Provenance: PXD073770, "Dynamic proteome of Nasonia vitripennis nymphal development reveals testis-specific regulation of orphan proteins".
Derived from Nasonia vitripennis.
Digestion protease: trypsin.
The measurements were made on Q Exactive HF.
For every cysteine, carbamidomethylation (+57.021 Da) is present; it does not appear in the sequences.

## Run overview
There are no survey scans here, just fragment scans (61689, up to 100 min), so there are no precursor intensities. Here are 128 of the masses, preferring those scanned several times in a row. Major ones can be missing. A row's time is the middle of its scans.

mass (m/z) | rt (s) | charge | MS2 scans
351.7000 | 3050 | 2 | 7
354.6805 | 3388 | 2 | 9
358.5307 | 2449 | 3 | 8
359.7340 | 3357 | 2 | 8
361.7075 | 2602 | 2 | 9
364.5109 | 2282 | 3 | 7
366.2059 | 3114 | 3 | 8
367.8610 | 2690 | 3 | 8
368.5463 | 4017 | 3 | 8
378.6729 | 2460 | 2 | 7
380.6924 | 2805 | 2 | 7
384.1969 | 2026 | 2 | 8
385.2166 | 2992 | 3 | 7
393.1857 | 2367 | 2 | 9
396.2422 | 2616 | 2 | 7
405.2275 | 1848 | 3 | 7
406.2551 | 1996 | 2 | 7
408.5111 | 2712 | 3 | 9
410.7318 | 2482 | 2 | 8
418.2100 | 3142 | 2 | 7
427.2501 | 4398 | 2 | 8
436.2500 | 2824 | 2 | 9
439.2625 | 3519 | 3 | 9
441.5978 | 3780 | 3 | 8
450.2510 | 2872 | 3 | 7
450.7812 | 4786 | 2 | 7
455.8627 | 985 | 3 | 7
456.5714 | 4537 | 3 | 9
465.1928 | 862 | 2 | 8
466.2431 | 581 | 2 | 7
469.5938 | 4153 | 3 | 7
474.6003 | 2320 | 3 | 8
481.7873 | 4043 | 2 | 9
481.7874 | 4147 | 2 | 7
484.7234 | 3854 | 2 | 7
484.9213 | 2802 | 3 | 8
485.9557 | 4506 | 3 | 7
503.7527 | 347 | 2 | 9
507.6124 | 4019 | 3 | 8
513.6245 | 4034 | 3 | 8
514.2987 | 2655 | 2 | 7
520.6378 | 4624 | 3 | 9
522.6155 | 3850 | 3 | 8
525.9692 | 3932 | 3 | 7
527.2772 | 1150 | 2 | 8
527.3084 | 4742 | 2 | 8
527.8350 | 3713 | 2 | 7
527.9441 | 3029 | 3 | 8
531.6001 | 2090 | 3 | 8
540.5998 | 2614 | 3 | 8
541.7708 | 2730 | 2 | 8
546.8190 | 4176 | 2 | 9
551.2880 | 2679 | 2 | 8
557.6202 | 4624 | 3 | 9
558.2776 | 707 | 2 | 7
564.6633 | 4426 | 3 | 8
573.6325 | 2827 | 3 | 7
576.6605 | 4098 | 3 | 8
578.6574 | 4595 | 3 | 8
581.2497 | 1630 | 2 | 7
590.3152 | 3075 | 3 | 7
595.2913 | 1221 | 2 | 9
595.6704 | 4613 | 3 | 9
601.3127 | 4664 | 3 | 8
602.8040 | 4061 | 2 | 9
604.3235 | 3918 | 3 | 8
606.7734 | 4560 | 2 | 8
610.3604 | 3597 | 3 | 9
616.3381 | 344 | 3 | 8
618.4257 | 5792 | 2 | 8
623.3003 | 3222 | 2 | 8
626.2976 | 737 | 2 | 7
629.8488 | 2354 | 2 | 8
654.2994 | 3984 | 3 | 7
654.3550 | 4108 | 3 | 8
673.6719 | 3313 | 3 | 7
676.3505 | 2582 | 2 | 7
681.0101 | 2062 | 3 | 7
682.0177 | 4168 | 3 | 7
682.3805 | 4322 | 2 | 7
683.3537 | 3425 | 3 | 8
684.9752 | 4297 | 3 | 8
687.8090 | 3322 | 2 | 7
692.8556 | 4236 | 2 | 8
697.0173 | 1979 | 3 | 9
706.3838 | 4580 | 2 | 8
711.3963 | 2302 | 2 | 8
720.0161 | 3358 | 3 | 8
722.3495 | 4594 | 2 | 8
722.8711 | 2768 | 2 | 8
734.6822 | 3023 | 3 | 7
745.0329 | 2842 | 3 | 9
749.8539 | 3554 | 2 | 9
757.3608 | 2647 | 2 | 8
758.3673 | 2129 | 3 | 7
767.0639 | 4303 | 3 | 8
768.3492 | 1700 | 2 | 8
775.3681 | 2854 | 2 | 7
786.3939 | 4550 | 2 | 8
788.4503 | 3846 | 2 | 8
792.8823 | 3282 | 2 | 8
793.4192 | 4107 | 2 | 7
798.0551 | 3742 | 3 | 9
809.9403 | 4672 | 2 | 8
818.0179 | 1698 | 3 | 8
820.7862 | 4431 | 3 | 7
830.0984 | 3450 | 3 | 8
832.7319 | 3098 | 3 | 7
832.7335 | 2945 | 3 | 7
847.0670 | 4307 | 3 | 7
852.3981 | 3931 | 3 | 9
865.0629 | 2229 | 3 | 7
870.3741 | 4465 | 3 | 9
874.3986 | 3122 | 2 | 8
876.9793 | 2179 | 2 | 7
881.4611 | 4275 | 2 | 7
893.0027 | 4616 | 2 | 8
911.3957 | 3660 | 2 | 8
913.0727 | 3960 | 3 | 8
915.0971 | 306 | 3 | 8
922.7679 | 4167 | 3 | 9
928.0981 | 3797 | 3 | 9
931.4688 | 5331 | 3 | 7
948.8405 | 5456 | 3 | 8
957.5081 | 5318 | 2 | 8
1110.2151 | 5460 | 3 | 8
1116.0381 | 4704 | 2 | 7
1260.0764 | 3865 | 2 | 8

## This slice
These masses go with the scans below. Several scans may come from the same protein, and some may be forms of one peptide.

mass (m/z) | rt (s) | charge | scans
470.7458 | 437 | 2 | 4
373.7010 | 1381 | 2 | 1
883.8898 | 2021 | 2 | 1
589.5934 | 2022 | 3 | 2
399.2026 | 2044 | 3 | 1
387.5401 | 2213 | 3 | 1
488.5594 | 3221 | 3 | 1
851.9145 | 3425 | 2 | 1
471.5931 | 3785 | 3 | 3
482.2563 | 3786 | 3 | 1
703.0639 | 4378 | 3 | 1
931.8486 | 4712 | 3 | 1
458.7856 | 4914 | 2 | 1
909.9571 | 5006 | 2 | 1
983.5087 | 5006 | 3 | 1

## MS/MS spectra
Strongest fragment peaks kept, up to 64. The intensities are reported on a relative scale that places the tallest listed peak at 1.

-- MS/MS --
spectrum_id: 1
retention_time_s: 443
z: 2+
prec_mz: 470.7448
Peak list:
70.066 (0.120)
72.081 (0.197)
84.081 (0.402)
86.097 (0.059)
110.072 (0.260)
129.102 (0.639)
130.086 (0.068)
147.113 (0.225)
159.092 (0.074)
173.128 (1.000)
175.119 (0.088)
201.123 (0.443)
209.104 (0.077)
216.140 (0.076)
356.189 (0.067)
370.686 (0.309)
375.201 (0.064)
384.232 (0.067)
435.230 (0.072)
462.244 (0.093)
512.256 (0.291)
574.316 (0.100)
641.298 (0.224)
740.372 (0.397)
Ranking:
1. TVVEHEAR (very strong)
Source protein: glutathione transferase (100118227, A0A7M6UDL9)
Labelled peaks:
- 175.119: y1
- 375.201: y3
- 512.256: y4
- 641.298: y5
- 740.372: y6
- 370.686: y6++
- 201.123: b2
- 173.128: a2
- 72.081: Imm-V
- 110.072: Imm-H

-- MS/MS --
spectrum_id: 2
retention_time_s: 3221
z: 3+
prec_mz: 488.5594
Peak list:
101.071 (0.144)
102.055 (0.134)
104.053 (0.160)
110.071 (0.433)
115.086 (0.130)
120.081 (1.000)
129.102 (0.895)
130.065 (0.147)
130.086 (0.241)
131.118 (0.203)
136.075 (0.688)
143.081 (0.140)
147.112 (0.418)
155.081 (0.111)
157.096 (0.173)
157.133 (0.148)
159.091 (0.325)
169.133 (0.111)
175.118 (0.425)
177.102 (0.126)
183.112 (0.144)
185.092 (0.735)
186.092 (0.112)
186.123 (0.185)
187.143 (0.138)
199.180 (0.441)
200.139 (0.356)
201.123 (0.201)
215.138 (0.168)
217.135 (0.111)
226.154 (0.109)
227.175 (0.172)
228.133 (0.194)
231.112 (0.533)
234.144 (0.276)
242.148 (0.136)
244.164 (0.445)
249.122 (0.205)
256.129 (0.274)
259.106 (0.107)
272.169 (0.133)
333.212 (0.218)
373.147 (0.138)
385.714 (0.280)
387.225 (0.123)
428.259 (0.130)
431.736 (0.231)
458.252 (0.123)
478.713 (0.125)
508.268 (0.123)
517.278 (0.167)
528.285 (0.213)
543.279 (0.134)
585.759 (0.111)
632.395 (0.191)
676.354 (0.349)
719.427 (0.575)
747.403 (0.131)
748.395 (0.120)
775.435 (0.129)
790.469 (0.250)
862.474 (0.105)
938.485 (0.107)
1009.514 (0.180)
Ranking:
1. EFNVEDHWYPK (weak)
Source protein: glutathione transferase (100118227, A0A7M6UDL9), if the peptide is right
Labelled peaks:
- 147.112: y1
- 244.164: y2
- 129.102: y1-H2O
- 130.086: y1-NH3
- 226.154: y2-H2O
- 478.713: y7-H2O++
- 585.759: y9-NH3++
- 259.106: b2-H2O
- 373.147: b3-H2O
- 102.055: a1
- 249.122: a2
- 110.071: Imm-H
- 120.081: Imm-F
- 136.075: Imm-Y
- 159.091: Imm-W

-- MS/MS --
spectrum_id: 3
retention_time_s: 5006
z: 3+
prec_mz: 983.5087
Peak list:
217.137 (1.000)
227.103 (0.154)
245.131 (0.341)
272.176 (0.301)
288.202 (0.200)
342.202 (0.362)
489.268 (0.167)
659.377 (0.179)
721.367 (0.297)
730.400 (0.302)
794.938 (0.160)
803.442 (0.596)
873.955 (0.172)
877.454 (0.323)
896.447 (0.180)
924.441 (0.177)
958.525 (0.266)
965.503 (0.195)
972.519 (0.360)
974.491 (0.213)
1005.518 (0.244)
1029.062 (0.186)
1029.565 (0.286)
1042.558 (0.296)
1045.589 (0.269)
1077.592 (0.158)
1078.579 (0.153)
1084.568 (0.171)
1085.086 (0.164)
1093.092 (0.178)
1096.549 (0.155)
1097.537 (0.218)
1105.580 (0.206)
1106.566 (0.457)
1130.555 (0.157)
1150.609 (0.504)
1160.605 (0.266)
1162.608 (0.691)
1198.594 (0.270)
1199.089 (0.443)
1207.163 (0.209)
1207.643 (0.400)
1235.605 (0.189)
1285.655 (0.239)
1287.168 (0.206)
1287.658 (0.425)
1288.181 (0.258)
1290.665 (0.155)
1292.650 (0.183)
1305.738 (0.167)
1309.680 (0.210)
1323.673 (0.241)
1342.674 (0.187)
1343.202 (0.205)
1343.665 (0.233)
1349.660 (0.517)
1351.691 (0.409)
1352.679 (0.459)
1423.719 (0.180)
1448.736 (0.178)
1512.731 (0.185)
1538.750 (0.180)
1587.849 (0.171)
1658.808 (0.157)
Ranking:
1. MIECLDQIENIWLKDNKPFLVGDR with an M+2 precursor (very strong)
Source protein: glutathione transferase (100118227, A0A7M6UDL9)
Labelled peaks:
- 803.442: y7
- 1045.589: y9
- 1160.605: y10
- 1587.849: y13
- 972.519: y16++
- 1029.062: y17++
- 1093.092: y18++
- 1150.609: y19++
- 1207.163: y20++
- 1287.168: y21++
- 1351.691: y22++
- 245.131: b2
- 1658.808: b13
- 1084.568: y18-NH3++
- 1342.674: y22-H2O++
- 217.137: a2
- 1029.565: y17++ 13C

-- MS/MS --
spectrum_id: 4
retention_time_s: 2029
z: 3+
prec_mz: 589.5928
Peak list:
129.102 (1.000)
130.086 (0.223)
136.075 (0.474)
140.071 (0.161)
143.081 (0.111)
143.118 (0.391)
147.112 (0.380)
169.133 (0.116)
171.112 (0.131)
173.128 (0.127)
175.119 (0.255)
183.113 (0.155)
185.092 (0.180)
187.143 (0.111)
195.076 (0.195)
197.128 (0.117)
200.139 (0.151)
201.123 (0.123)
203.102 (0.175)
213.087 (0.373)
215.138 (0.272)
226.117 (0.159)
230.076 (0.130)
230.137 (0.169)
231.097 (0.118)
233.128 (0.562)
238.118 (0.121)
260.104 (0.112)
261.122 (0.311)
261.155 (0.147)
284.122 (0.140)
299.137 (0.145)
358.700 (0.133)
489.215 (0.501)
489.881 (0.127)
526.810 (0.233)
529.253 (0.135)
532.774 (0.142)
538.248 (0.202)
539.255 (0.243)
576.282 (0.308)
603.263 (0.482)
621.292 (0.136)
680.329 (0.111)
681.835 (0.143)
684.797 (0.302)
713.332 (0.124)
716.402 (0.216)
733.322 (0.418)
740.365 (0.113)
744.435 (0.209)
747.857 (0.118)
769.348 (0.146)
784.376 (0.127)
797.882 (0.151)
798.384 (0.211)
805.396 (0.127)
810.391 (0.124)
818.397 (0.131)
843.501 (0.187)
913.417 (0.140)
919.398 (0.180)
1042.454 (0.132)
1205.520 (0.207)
Ranking:
1. ETAPYYEEAHSPMNK (very strong)
Source protein: glutathione transferase (100118227, A0A7M6UDL9)
Labelled peaks:
- 147.112: y1
- 261.155: y2
- 576.282: y5
- 713.332: y6
- 784.376: y7
- 913.417: y8
- 1042.454: y9
- 1205.520: y10
- 603.263: y10++
- 684.797: y11++
- 733.322: y12++
- 489.215: y12+++
- 231.097: b2
- 129.102: y1-H2O
- 130.086: y1-NH3
- 213.087: b2-H2O
- 284.122: b3-H2O
- 203.102: a2
- 136.075: Imm-Y

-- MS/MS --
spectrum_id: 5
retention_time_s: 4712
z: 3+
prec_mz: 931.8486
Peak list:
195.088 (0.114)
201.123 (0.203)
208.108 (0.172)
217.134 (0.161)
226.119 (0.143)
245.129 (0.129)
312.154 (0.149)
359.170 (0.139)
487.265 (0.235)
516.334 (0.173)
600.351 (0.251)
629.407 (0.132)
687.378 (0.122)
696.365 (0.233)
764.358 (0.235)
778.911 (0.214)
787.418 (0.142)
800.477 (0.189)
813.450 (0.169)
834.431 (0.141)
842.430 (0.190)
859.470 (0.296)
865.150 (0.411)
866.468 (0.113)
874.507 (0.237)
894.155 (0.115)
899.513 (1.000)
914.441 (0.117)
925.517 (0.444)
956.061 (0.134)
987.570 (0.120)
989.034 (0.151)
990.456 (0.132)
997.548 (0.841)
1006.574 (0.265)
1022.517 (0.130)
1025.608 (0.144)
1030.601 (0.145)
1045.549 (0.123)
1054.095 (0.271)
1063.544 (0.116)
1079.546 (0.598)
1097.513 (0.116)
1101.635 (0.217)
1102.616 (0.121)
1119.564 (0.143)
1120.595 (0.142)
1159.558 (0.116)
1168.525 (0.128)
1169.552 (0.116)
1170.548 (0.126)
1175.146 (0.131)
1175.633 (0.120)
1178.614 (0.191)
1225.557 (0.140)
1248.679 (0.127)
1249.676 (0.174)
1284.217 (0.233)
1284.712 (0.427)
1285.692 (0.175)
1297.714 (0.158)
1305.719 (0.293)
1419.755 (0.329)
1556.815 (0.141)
Ranking:
1. ISPFNKLPVIQHNGFNLTESVAIVR (strong)
Source protein: glutathione transferase (100118227, A0A7M6UDL9)
Labelled peaks:
- 874.507: y8
- 987.570: y9
- 1101.635: y10
- 1248.679: y11
- 1305.719: y12
- 1419.755: y13
- 1556.815: y14
- 778.911: y14++
- 997.548: y18++
- 1054.095: y19++
- 1175.146: y21++
- 865.150: y23+++
- 894.155: y24+++
- 201.123: b2
- 687.378: b6
- 800.477: b7
- 834.431: y15-NH3++
- 989.034: y18-NH3++
- 359.170: int. PFN
- 487.265: int. PFNK
- 600.351: int. PFNKL
- 1249.676: y11 13C

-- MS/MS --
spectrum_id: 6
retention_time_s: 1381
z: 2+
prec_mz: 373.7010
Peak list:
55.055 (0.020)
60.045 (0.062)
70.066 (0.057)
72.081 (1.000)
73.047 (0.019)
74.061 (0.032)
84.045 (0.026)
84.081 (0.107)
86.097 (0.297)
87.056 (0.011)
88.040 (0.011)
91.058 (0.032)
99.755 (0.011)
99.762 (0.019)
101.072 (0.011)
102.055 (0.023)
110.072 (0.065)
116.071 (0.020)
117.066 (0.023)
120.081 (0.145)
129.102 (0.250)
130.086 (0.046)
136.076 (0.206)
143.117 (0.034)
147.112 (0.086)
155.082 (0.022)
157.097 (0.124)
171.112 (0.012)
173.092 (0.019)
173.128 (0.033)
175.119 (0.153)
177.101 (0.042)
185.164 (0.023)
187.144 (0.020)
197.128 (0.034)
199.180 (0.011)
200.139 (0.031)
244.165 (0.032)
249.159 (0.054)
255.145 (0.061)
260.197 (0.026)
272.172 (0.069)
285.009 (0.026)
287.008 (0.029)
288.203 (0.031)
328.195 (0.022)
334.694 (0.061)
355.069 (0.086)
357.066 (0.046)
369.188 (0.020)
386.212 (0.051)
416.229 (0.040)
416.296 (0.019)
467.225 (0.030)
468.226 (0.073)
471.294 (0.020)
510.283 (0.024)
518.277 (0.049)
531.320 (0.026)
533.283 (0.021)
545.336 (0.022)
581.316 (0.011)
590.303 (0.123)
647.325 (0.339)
Ranking:
1. VGGFNPR (very strong)
Source protein: glutathione transferase (100118227, A0A7M6UDL9)
Labelled peaks:
- 175.119: y1
- 272.172: y2
- 386.212: y3
- 533.283: y4
- 590.303: y5
- 647.325: y6
- 157.097: b2
- 255.145: y2-NH3
- 369.188: y3-NH3
- 129.102: a2
- 70.066: Imm-P
- 72.081: Imm-V
- 87.056: Imm-N
- 120.081: Imm-F

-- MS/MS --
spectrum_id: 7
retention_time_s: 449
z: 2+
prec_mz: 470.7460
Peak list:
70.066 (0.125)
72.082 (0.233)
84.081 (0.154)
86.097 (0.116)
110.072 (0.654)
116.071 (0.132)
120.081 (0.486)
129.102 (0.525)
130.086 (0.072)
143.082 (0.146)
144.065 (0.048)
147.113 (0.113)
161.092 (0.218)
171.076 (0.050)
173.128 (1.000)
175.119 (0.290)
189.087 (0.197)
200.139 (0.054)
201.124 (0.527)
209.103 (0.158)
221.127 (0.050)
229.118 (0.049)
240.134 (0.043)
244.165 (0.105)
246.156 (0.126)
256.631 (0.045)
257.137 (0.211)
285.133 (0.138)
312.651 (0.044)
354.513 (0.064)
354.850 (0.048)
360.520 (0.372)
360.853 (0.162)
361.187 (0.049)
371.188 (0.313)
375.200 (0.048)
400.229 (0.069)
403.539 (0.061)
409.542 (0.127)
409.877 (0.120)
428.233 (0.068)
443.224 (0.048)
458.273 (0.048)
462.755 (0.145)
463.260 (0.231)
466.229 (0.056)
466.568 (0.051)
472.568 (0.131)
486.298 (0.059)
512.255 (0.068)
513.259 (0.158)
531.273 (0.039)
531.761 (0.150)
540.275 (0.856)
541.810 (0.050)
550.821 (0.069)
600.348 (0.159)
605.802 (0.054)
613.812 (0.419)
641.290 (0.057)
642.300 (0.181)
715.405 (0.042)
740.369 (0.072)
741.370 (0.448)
The same precursor as scan 1 and at about the same time. Recurring here: scan 1's b2, y1, y3, y4, y5 and y6.
Ranking:
1. TVVEHEAR (very strong)
Source protein: glutathione transferase (100118227, A0A7M6UDL9)
Labelled peaks:
- 175.119: y1
- 246.156: y2
- 375.200: y3
- 512.255: y4
- 256.631: y4++
- 641.290: y5
- 740.369: y6
- 201.124: b2
- 173.128: a2
- 72.082: Imm-V
- 110.072: Imm-H

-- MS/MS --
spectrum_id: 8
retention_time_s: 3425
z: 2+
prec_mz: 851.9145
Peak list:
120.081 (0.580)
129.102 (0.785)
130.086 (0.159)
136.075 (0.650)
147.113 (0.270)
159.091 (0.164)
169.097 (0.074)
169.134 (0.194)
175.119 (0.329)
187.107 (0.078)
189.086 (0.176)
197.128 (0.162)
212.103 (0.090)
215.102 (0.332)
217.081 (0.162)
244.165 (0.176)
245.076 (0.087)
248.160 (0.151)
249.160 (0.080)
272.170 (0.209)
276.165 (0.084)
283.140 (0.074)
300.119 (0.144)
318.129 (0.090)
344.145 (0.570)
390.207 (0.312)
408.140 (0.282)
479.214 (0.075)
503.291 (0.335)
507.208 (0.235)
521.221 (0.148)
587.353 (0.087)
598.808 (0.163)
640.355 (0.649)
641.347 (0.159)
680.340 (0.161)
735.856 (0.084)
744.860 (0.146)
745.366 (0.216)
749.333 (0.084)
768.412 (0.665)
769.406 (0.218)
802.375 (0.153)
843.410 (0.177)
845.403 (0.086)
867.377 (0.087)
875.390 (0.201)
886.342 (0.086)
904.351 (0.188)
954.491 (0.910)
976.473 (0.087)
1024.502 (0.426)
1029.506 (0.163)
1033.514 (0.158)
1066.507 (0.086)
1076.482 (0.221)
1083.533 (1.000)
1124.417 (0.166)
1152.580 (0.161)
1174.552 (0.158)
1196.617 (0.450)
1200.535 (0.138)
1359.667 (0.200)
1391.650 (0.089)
Ranking:
1. VDEYLEWQHLNTR (very strong)
Source protein: glutathione transferase (100118227, A0A7M6UDL9)
Labelled peaks:
- 175.119: y1
- 276.165: y2
- 390.207: y3
- 503.291: y4
- 640.355: y5
- 768.412: y6
- 954.491: y7
- 1083.533: y8
- 1196.617: y9
- 598.808: y9++
- 1359.667: y10
- 680.340: y10++
- 744.860: y11++
- 802.375: y12++
- 215.102: b2
- 344.145: b3
- 507.208: b4
- 749.333: b6
- 1200.535: b9
- 1066.507: y8-NH3
- 735.856: y11-H2O++
- 187.107: a2
- 479.214: a4
- 843.410: precursor-NH3++
- 217.081: int. DE-CO
- 245.076: int. DE
- 408.140: int. DEY
- 521.221: int. DEYL
- 136.075: Imm-Y
- 159.091: Imm-W
- 745.366: y11++ 13C

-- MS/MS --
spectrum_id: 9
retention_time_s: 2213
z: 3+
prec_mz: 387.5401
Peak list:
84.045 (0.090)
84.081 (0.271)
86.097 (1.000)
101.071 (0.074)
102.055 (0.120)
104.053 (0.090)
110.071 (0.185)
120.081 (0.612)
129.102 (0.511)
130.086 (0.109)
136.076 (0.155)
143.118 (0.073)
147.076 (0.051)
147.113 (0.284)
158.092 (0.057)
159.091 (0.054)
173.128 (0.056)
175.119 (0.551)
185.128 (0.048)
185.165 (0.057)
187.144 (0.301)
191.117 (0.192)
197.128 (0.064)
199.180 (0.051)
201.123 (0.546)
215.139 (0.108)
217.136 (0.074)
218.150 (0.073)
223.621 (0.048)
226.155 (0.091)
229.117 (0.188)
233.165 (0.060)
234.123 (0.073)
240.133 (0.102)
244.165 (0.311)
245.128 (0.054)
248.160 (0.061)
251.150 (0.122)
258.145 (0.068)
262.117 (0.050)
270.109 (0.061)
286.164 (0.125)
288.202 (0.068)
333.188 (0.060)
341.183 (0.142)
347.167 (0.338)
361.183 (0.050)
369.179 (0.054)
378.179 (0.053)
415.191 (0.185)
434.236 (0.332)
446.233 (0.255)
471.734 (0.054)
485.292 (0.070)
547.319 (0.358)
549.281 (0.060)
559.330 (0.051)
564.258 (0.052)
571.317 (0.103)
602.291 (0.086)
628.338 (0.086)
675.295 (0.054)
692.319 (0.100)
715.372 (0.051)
Ranking:
1. DNKPFLVGDR (strong)
Source protein: glutathione transferase (100118227, A0A7M6UDL9)
Labelled peaks:
- 175.119: y1
- 347.167: y3
- 446.233: y4
- 223.621: y4++
- 602.291: b5
- 715.372: b6
- 158.092: y1-NH3
- 84.081: Imm-K-NH3
- 86.097: Imm-L/I
- 120.081: Imm-F

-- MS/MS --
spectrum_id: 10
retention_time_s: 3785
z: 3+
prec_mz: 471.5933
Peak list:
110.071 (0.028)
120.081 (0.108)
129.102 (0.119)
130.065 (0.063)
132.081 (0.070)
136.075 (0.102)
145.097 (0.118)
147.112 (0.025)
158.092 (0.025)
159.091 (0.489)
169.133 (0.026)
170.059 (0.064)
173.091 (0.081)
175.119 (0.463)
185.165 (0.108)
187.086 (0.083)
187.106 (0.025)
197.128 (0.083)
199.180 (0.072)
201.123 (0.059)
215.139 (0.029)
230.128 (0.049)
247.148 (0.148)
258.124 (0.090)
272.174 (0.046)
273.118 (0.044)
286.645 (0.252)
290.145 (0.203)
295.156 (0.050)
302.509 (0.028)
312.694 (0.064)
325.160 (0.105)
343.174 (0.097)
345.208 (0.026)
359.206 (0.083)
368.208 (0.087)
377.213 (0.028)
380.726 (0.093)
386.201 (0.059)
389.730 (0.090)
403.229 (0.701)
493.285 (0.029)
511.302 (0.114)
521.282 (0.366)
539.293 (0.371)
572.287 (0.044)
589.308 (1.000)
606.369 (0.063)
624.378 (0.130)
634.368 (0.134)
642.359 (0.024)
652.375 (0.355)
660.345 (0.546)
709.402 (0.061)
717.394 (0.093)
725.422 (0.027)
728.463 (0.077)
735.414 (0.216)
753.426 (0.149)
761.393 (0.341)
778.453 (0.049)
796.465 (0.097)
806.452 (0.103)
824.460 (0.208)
Ranking:
1. EGRPVLTAWLDR (very strong)
Source protein: glutathione transferase (100118227, A0A7M6UDL9)
Labelled peaks:
- 175.119: y1
- 290.145: y2
- 403.229: y3
- 589.308: y4
- 295.156: y4++
- 660.345: y5
- 761.393: y6
- 642.359: y11++
- 343.174: b3
- 539.293: b5
- 652.375: b6
- 753.426: b7
- 377.213: b7++
- 824.460: b8
- 158.092: y1-NH3
- 273.118: y2-NH3
- 386.201: y3-NH3
- 572.287: y4-NH3
- 286.645: y4-NH3++
- 325.160: b3-H2O
- 521.282: b5-H2O
- 634.368: b6-H2O
- 735.414: b7-H2O
- 368.208: b7-H2O++
- 806.452: b8-H2O
- 624.378: a6
- 796.465: a8
- 145.097: int. TA-CO
- 169.133: int. PV-CO
- 173.091: int. TA
- 197.128: int. PV
- 215.139: int. LT
- 230.128: int. AW-CO
- 258.124: int. AW
- 159.091: Imm-W

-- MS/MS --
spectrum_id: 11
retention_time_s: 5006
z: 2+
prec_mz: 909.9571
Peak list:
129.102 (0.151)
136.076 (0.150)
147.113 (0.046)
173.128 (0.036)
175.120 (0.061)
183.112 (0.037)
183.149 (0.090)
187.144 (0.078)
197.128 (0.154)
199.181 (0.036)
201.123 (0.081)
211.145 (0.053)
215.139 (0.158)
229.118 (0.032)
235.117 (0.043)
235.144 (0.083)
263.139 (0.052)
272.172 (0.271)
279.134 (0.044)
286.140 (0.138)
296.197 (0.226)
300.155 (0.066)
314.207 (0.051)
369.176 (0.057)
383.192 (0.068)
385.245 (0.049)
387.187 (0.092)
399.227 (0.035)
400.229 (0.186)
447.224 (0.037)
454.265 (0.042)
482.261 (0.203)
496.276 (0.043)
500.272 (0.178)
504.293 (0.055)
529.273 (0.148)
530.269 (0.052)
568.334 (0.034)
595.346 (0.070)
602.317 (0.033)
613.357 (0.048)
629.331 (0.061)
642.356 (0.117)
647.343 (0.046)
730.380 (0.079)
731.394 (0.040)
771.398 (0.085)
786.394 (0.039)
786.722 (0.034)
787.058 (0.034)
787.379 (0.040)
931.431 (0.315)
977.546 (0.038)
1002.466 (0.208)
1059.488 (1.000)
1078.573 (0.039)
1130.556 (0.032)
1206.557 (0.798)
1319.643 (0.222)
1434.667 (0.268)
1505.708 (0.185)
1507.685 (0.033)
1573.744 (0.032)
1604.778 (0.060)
Ranking:
1. ITVADLFGACEIEQPR (very strong)
Source protein: glutathione transferase (100118227, A0A7M6UDL9)
Labelled peaks:
- 175.120: y1
- 272.172: y2
- 400.229: y3
- 529.273: y4
- 642.356: y5
- 771.398: y6
- 931.431: y7
- 1002.466: y8
- 1059.488: y9
- 1206.557: y10
- 1319.643: y11
- 1434.667: y12
- 1505.708: y13
- 1604.778: y14
- 215.139: b2
- 314.207: b3
- 385.245: b4
- 500.272: b5
- 613.357: b6
- 197.128: b2-H2O
- 296.197: b3-H2O
- 482.261: b5-H2O
- 595.346: b6-H2O
- 187.144: a2
- 173.128: int. TV-CO
- 183.112: int. TV-H2O
- 201.123: int. TV
- 229.118: int. DL
- 286.140: int. VAD
- 300.155: int. ADL
- 387.187: int. TVAD
- 399.227: int. VADL
- 447.224: int. ADLF

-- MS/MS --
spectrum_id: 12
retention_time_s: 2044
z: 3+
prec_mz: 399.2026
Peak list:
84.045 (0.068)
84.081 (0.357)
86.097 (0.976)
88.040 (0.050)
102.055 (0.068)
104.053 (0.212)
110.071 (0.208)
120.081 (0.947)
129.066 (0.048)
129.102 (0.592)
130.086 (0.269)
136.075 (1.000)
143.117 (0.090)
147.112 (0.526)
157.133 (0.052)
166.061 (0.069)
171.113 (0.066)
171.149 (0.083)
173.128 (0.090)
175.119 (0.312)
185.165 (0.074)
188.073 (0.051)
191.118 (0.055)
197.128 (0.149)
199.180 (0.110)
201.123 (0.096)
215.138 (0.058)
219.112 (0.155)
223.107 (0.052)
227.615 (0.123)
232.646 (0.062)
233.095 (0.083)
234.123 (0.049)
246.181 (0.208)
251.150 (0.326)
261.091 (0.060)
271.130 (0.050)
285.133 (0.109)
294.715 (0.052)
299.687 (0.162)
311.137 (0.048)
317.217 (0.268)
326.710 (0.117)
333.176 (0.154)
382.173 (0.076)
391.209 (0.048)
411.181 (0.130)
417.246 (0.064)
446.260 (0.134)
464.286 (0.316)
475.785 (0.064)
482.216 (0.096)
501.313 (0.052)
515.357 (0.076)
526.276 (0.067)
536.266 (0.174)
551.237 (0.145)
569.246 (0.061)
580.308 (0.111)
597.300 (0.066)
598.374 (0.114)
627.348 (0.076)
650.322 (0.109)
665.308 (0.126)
Ranking:
1. LHCASYFAVK (very strong)
Source protein: glutathione transferase (100118227, A0A7M6UDL9)
Labelled peaks:
- 147.112: y1
- 246.181: y2
- 317.217: y3
- 464.286: y4
- 232.646: y4++
- 627.348: y5
- 251.150: b2
- 411.181: b3
- 482.216: b4
- 569.246: b5
- 129.102: y1-H2O
- 130.086: y1-NH3
- 551.237: b5-H2O
- 143.117: int. AV-CO
- 171.113: int. AV
- 191.118: int. FA-CO
- 219.112: int. FA
- 311.137: int. YF
- 382.173: int. YFA
- 84.081: Imm-K-NH3
- 86.097: Imm-L/I
- 110.071: Imm-H
- 120.081: Imm-F
- 136.075: Imm-Y

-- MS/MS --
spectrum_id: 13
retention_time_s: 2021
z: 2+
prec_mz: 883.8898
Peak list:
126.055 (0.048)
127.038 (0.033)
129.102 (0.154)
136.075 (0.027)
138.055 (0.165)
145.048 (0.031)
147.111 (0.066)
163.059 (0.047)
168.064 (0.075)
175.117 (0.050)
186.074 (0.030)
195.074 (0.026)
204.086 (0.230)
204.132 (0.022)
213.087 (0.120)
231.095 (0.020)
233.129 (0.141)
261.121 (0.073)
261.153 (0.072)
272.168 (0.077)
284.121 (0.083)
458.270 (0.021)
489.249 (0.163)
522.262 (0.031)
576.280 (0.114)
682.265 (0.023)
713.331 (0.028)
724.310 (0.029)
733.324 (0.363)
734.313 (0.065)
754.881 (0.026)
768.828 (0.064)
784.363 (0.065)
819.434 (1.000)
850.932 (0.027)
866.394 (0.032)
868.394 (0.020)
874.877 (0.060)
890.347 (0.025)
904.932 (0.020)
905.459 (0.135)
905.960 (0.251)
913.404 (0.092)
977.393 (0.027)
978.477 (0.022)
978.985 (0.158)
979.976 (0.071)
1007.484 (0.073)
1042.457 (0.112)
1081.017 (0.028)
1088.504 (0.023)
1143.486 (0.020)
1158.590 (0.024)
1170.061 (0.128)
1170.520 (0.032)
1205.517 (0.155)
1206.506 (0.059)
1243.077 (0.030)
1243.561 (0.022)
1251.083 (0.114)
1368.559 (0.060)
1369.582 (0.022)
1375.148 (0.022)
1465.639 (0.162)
Same neutral mass as scan 4, at another charge and at about the same time. Recurring here: scan 4's y2, y5, y6, y7, y8, y9, y10 and y12++.
Ranking:
1. ETAPYYEEAHSPMNK (very strong)
Source protein: glutathione transferase (100118227, A0A7M6UDL9)
Labelled peaks:
- 147.111: y1
- 261.153: y2
- 489.249: y4
- 576.280: y5
- 713.331: y6
- 784.363: y7
- 913.404: y8
- 1042.457: y9
- 1205.517: y10
- 1368.559: y11
- 1465.639: y12
- 733.324: y12++
- 768.828: y13++
- 231.095: b2
- 129.102: y1-H2O
- 724.310: y12-H2O++
- 213.087: b2-H2O
- 284.121: b3-H2O
- 874.877: precursor-H2O++
- 682.265: int. PYYEE
- 136.075: Imm-Y

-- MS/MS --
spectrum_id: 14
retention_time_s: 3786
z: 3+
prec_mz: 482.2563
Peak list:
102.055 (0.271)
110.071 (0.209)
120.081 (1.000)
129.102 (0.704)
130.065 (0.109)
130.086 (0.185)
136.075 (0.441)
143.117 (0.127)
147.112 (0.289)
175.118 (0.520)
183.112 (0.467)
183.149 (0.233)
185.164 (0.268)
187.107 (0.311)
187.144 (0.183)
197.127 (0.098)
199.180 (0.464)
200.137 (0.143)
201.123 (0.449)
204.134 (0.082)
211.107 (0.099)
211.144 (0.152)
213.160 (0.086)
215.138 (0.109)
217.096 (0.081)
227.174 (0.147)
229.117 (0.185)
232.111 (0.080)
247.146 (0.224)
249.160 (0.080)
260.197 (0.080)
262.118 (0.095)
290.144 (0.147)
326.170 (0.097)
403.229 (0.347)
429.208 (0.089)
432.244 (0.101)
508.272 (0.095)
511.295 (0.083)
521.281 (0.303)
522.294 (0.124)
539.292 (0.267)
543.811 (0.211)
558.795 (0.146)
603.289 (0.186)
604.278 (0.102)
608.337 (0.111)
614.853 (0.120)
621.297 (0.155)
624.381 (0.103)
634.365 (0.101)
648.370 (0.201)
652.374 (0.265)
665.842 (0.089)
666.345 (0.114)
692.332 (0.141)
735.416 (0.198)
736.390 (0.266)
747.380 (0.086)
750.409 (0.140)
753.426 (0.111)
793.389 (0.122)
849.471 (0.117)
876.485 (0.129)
Against scan 10, the neutral mass is about 31.99 Da heavier. Shared peaks include scan 10's b5, b6, b7, y1, y2 and y3. Moved by the same mass: scan 10's y4 to 621.297, y5 to 692.332, y6 to 793.389.
Ranking:
1. EGRPVLTAW[Dioxidation]LDR (strong)
Source protein: glutathione transferase (100118227, A0A7M6UDL9)
Labelled peaks:
- 175.118: y1
- 290.144: y2
- 403.229: y3
- 621.297: y4
- 692.332: y5
- 793.389: y6
- 539.292: b5
- 652.374: b6
- 753.426: b7
- 603.289: y4-H2O
- 604.278: y4-NH3
- 521.281: b5-H2O
- 634.365: b6-H2O
- 735.416: b7-H2O
- 736.390: b7-NH3
- 102.055: a1
- 511.295: a5
- 624.381: a6

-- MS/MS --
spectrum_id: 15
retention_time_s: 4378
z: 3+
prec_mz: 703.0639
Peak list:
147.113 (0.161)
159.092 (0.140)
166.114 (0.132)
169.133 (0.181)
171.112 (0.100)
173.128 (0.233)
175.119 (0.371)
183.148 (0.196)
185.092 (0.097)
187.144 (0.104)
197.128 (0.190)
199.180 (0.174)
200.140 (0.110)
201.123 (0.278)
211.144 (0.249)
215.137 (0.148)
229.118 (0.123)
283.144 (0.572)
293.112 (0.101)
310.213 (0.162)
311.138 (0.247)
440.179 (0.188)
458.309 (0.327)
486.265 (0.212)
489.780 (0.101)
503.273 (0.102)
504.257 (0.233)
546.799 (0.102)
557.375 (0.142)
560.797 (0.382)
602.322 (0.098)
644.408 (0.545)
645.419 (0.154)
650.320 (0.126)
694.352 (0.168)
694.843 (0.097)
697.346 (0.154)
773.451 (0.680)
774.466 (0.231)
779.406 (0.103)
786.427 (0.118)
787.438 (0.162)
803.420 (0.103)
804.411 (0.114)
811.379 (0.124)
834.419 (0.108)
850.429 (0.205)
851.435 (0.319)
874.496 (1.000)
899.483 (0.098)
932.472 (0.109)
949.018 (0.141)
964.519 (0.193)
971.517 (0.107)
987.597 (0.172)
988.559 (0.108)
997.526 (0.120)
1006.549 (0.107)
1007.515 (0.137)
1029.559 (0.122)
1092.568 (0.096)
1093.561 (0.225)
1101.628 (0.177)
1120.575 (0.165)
Ranking:
1. LPVIQHNGFNLTESVAIVR (strong)
Source protein: glutathione transferase (100118227, A0A7M6UDL9)
Labelled peaks:
- 175.119: y1
- 458.309: y4
- 557.375: y5
- 644.408: y6
- 773.451: y7
- 874.496: y8
- 1101.628: y10
- 899.483: y16++
- 949.018: y17++
- 211.144: b2
- 310.213: b3
- 1006.549: b9
- 1120.575: b10
- 560.797: b10++
- 834.419: y15-NH3++
- 183.148: a2
- 169.133: int. PV-CO
- 171.112: int. VA
- 187.144: int. LT-CO
- 197.128: int. PV
- 215.137: int. LT

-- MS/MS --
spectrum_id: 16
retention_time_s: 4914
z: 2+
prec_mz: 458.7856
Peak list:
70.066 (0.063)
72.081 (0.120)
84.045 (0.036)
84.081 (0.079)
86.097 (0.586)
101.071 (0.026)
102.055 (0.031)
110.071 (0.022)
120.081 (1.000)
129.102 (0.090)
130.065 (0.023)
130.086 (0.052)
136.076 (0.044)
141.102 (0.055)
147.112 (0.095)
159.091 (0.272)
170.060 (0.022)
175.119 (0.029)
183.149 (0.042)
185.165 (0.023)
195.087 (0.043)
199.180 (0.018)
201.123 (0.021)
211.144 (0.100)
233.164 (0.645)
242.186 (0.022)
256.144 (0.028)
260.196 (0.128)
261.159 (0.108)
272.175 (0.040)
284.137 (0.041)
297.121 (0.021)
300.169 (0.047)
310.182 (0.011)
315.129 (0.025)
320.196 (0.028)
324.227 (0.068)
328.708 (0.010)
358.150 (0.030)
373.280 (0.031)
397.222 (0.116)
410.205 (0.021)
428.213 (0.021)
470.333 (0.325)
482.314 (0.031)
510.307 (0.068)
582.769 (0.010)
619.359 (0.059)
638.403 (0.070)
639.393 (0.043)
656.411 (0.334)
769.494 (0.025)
Ranking:
1. FLWPIIK (very strong)
Source protein: glutathione transferase (100118227, A0A7M6UDL9)
Labelled peaks:
- 147.112: y1
- 260.196: y2
- 373.280: y3
- 470.333: y4
- 656.411: y5
- 328.708: y5++
- 769.494: y6
- 261.159: b2
- 129.102: y1-H2O
- 130.086: y1-NH3
- 242.186: y2-H2O
- 320.196: y5-NH3++
- 233.164: a2
- 183.149: int. PI-CO
- 211.144: int. PI
- 256.144: int. WP-CO
- 272.175: int. LW-CO
- 284.137: int. WP
- 300.169: int. LW
- 324.227: int. PII
- 397.222: int. LWP
- 510.307: int. LWPI
- 70.066: Imm-P
- 84.081: Imm-K-NH3
- 86.097: Imm-L/I
- 120.081: Imm-F
- 159.091: Imm-W

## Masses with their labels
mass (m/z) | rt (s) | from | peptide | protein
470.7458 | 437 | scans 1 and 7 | TVVEHEAR | glutathione transferase (A0A7M6UDL9)
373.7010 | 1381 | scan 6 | VGGFNPR | glutathione transferase (A0A7M6UDL9)
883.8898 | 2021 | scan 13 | ETAPYYEEAHSPMNK | glutathione transferase (A0A7M6UDL9)
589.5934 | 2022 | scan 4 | ETAPYYEEAHSPMNK | glutathione transferase (A0A7M6UDL9)
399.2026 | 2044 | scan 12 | LHCASYFAVK | glutathione transferase (A0A7M6UDL9)
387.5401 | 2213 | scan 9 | DNKPFLVGDR | glutathione transferase (A0A7M6UDL9)
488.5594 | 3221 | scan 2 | EFNVEDHWYPK (uncertain) | glutathione transferase (A0A7M6UDL9), if the peptide is right
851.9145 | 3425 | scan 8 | VDEYLEWQHLNTR | glutathione transferase (A0A7M6UDL9)
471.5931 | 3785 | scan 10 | EGRPVLTAWLDR | glutathione transferase (A0A7M6UDL9)
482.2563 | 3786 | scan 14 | EGRPVLTAW[Dioxidation]LDR | glutathione transferase (A0A7M6UDL9)
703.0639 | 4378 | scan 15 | LPVIQHNGFNLTESVAIVR | glutathione transferase (A0A7M6UDL9)
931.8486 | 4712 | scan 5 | ISPFNKLPVIQHNGFNLTESVAIVR | glutathione transferase (A0A7M6UDL9)
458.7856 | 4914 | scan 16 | FLWPIIK | glutathione transferase (A0A7M6UDL9)
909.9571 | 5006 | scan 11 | ITVADLFGACEIEQPR | glutathione transferase (A0A7M6UDL9)
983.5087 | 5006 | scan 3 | MIECLDQIENIWLKDNKPFLVGDR with an M+2 precursor | glutathione transferase (A0A7M6UDL9)

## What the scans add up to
- Scans 1, 3, 4, 5, 6, 7, 8, 9, 10, 11, 12, 13, 14, 15 and 16: 12 peptides of glutathione transferase (100118227, A0A7M6UDL9). These scans cover residues 48-72, 95-124, 132-198 and 202-216 of its 227 residues. Scan 2 may belong here too.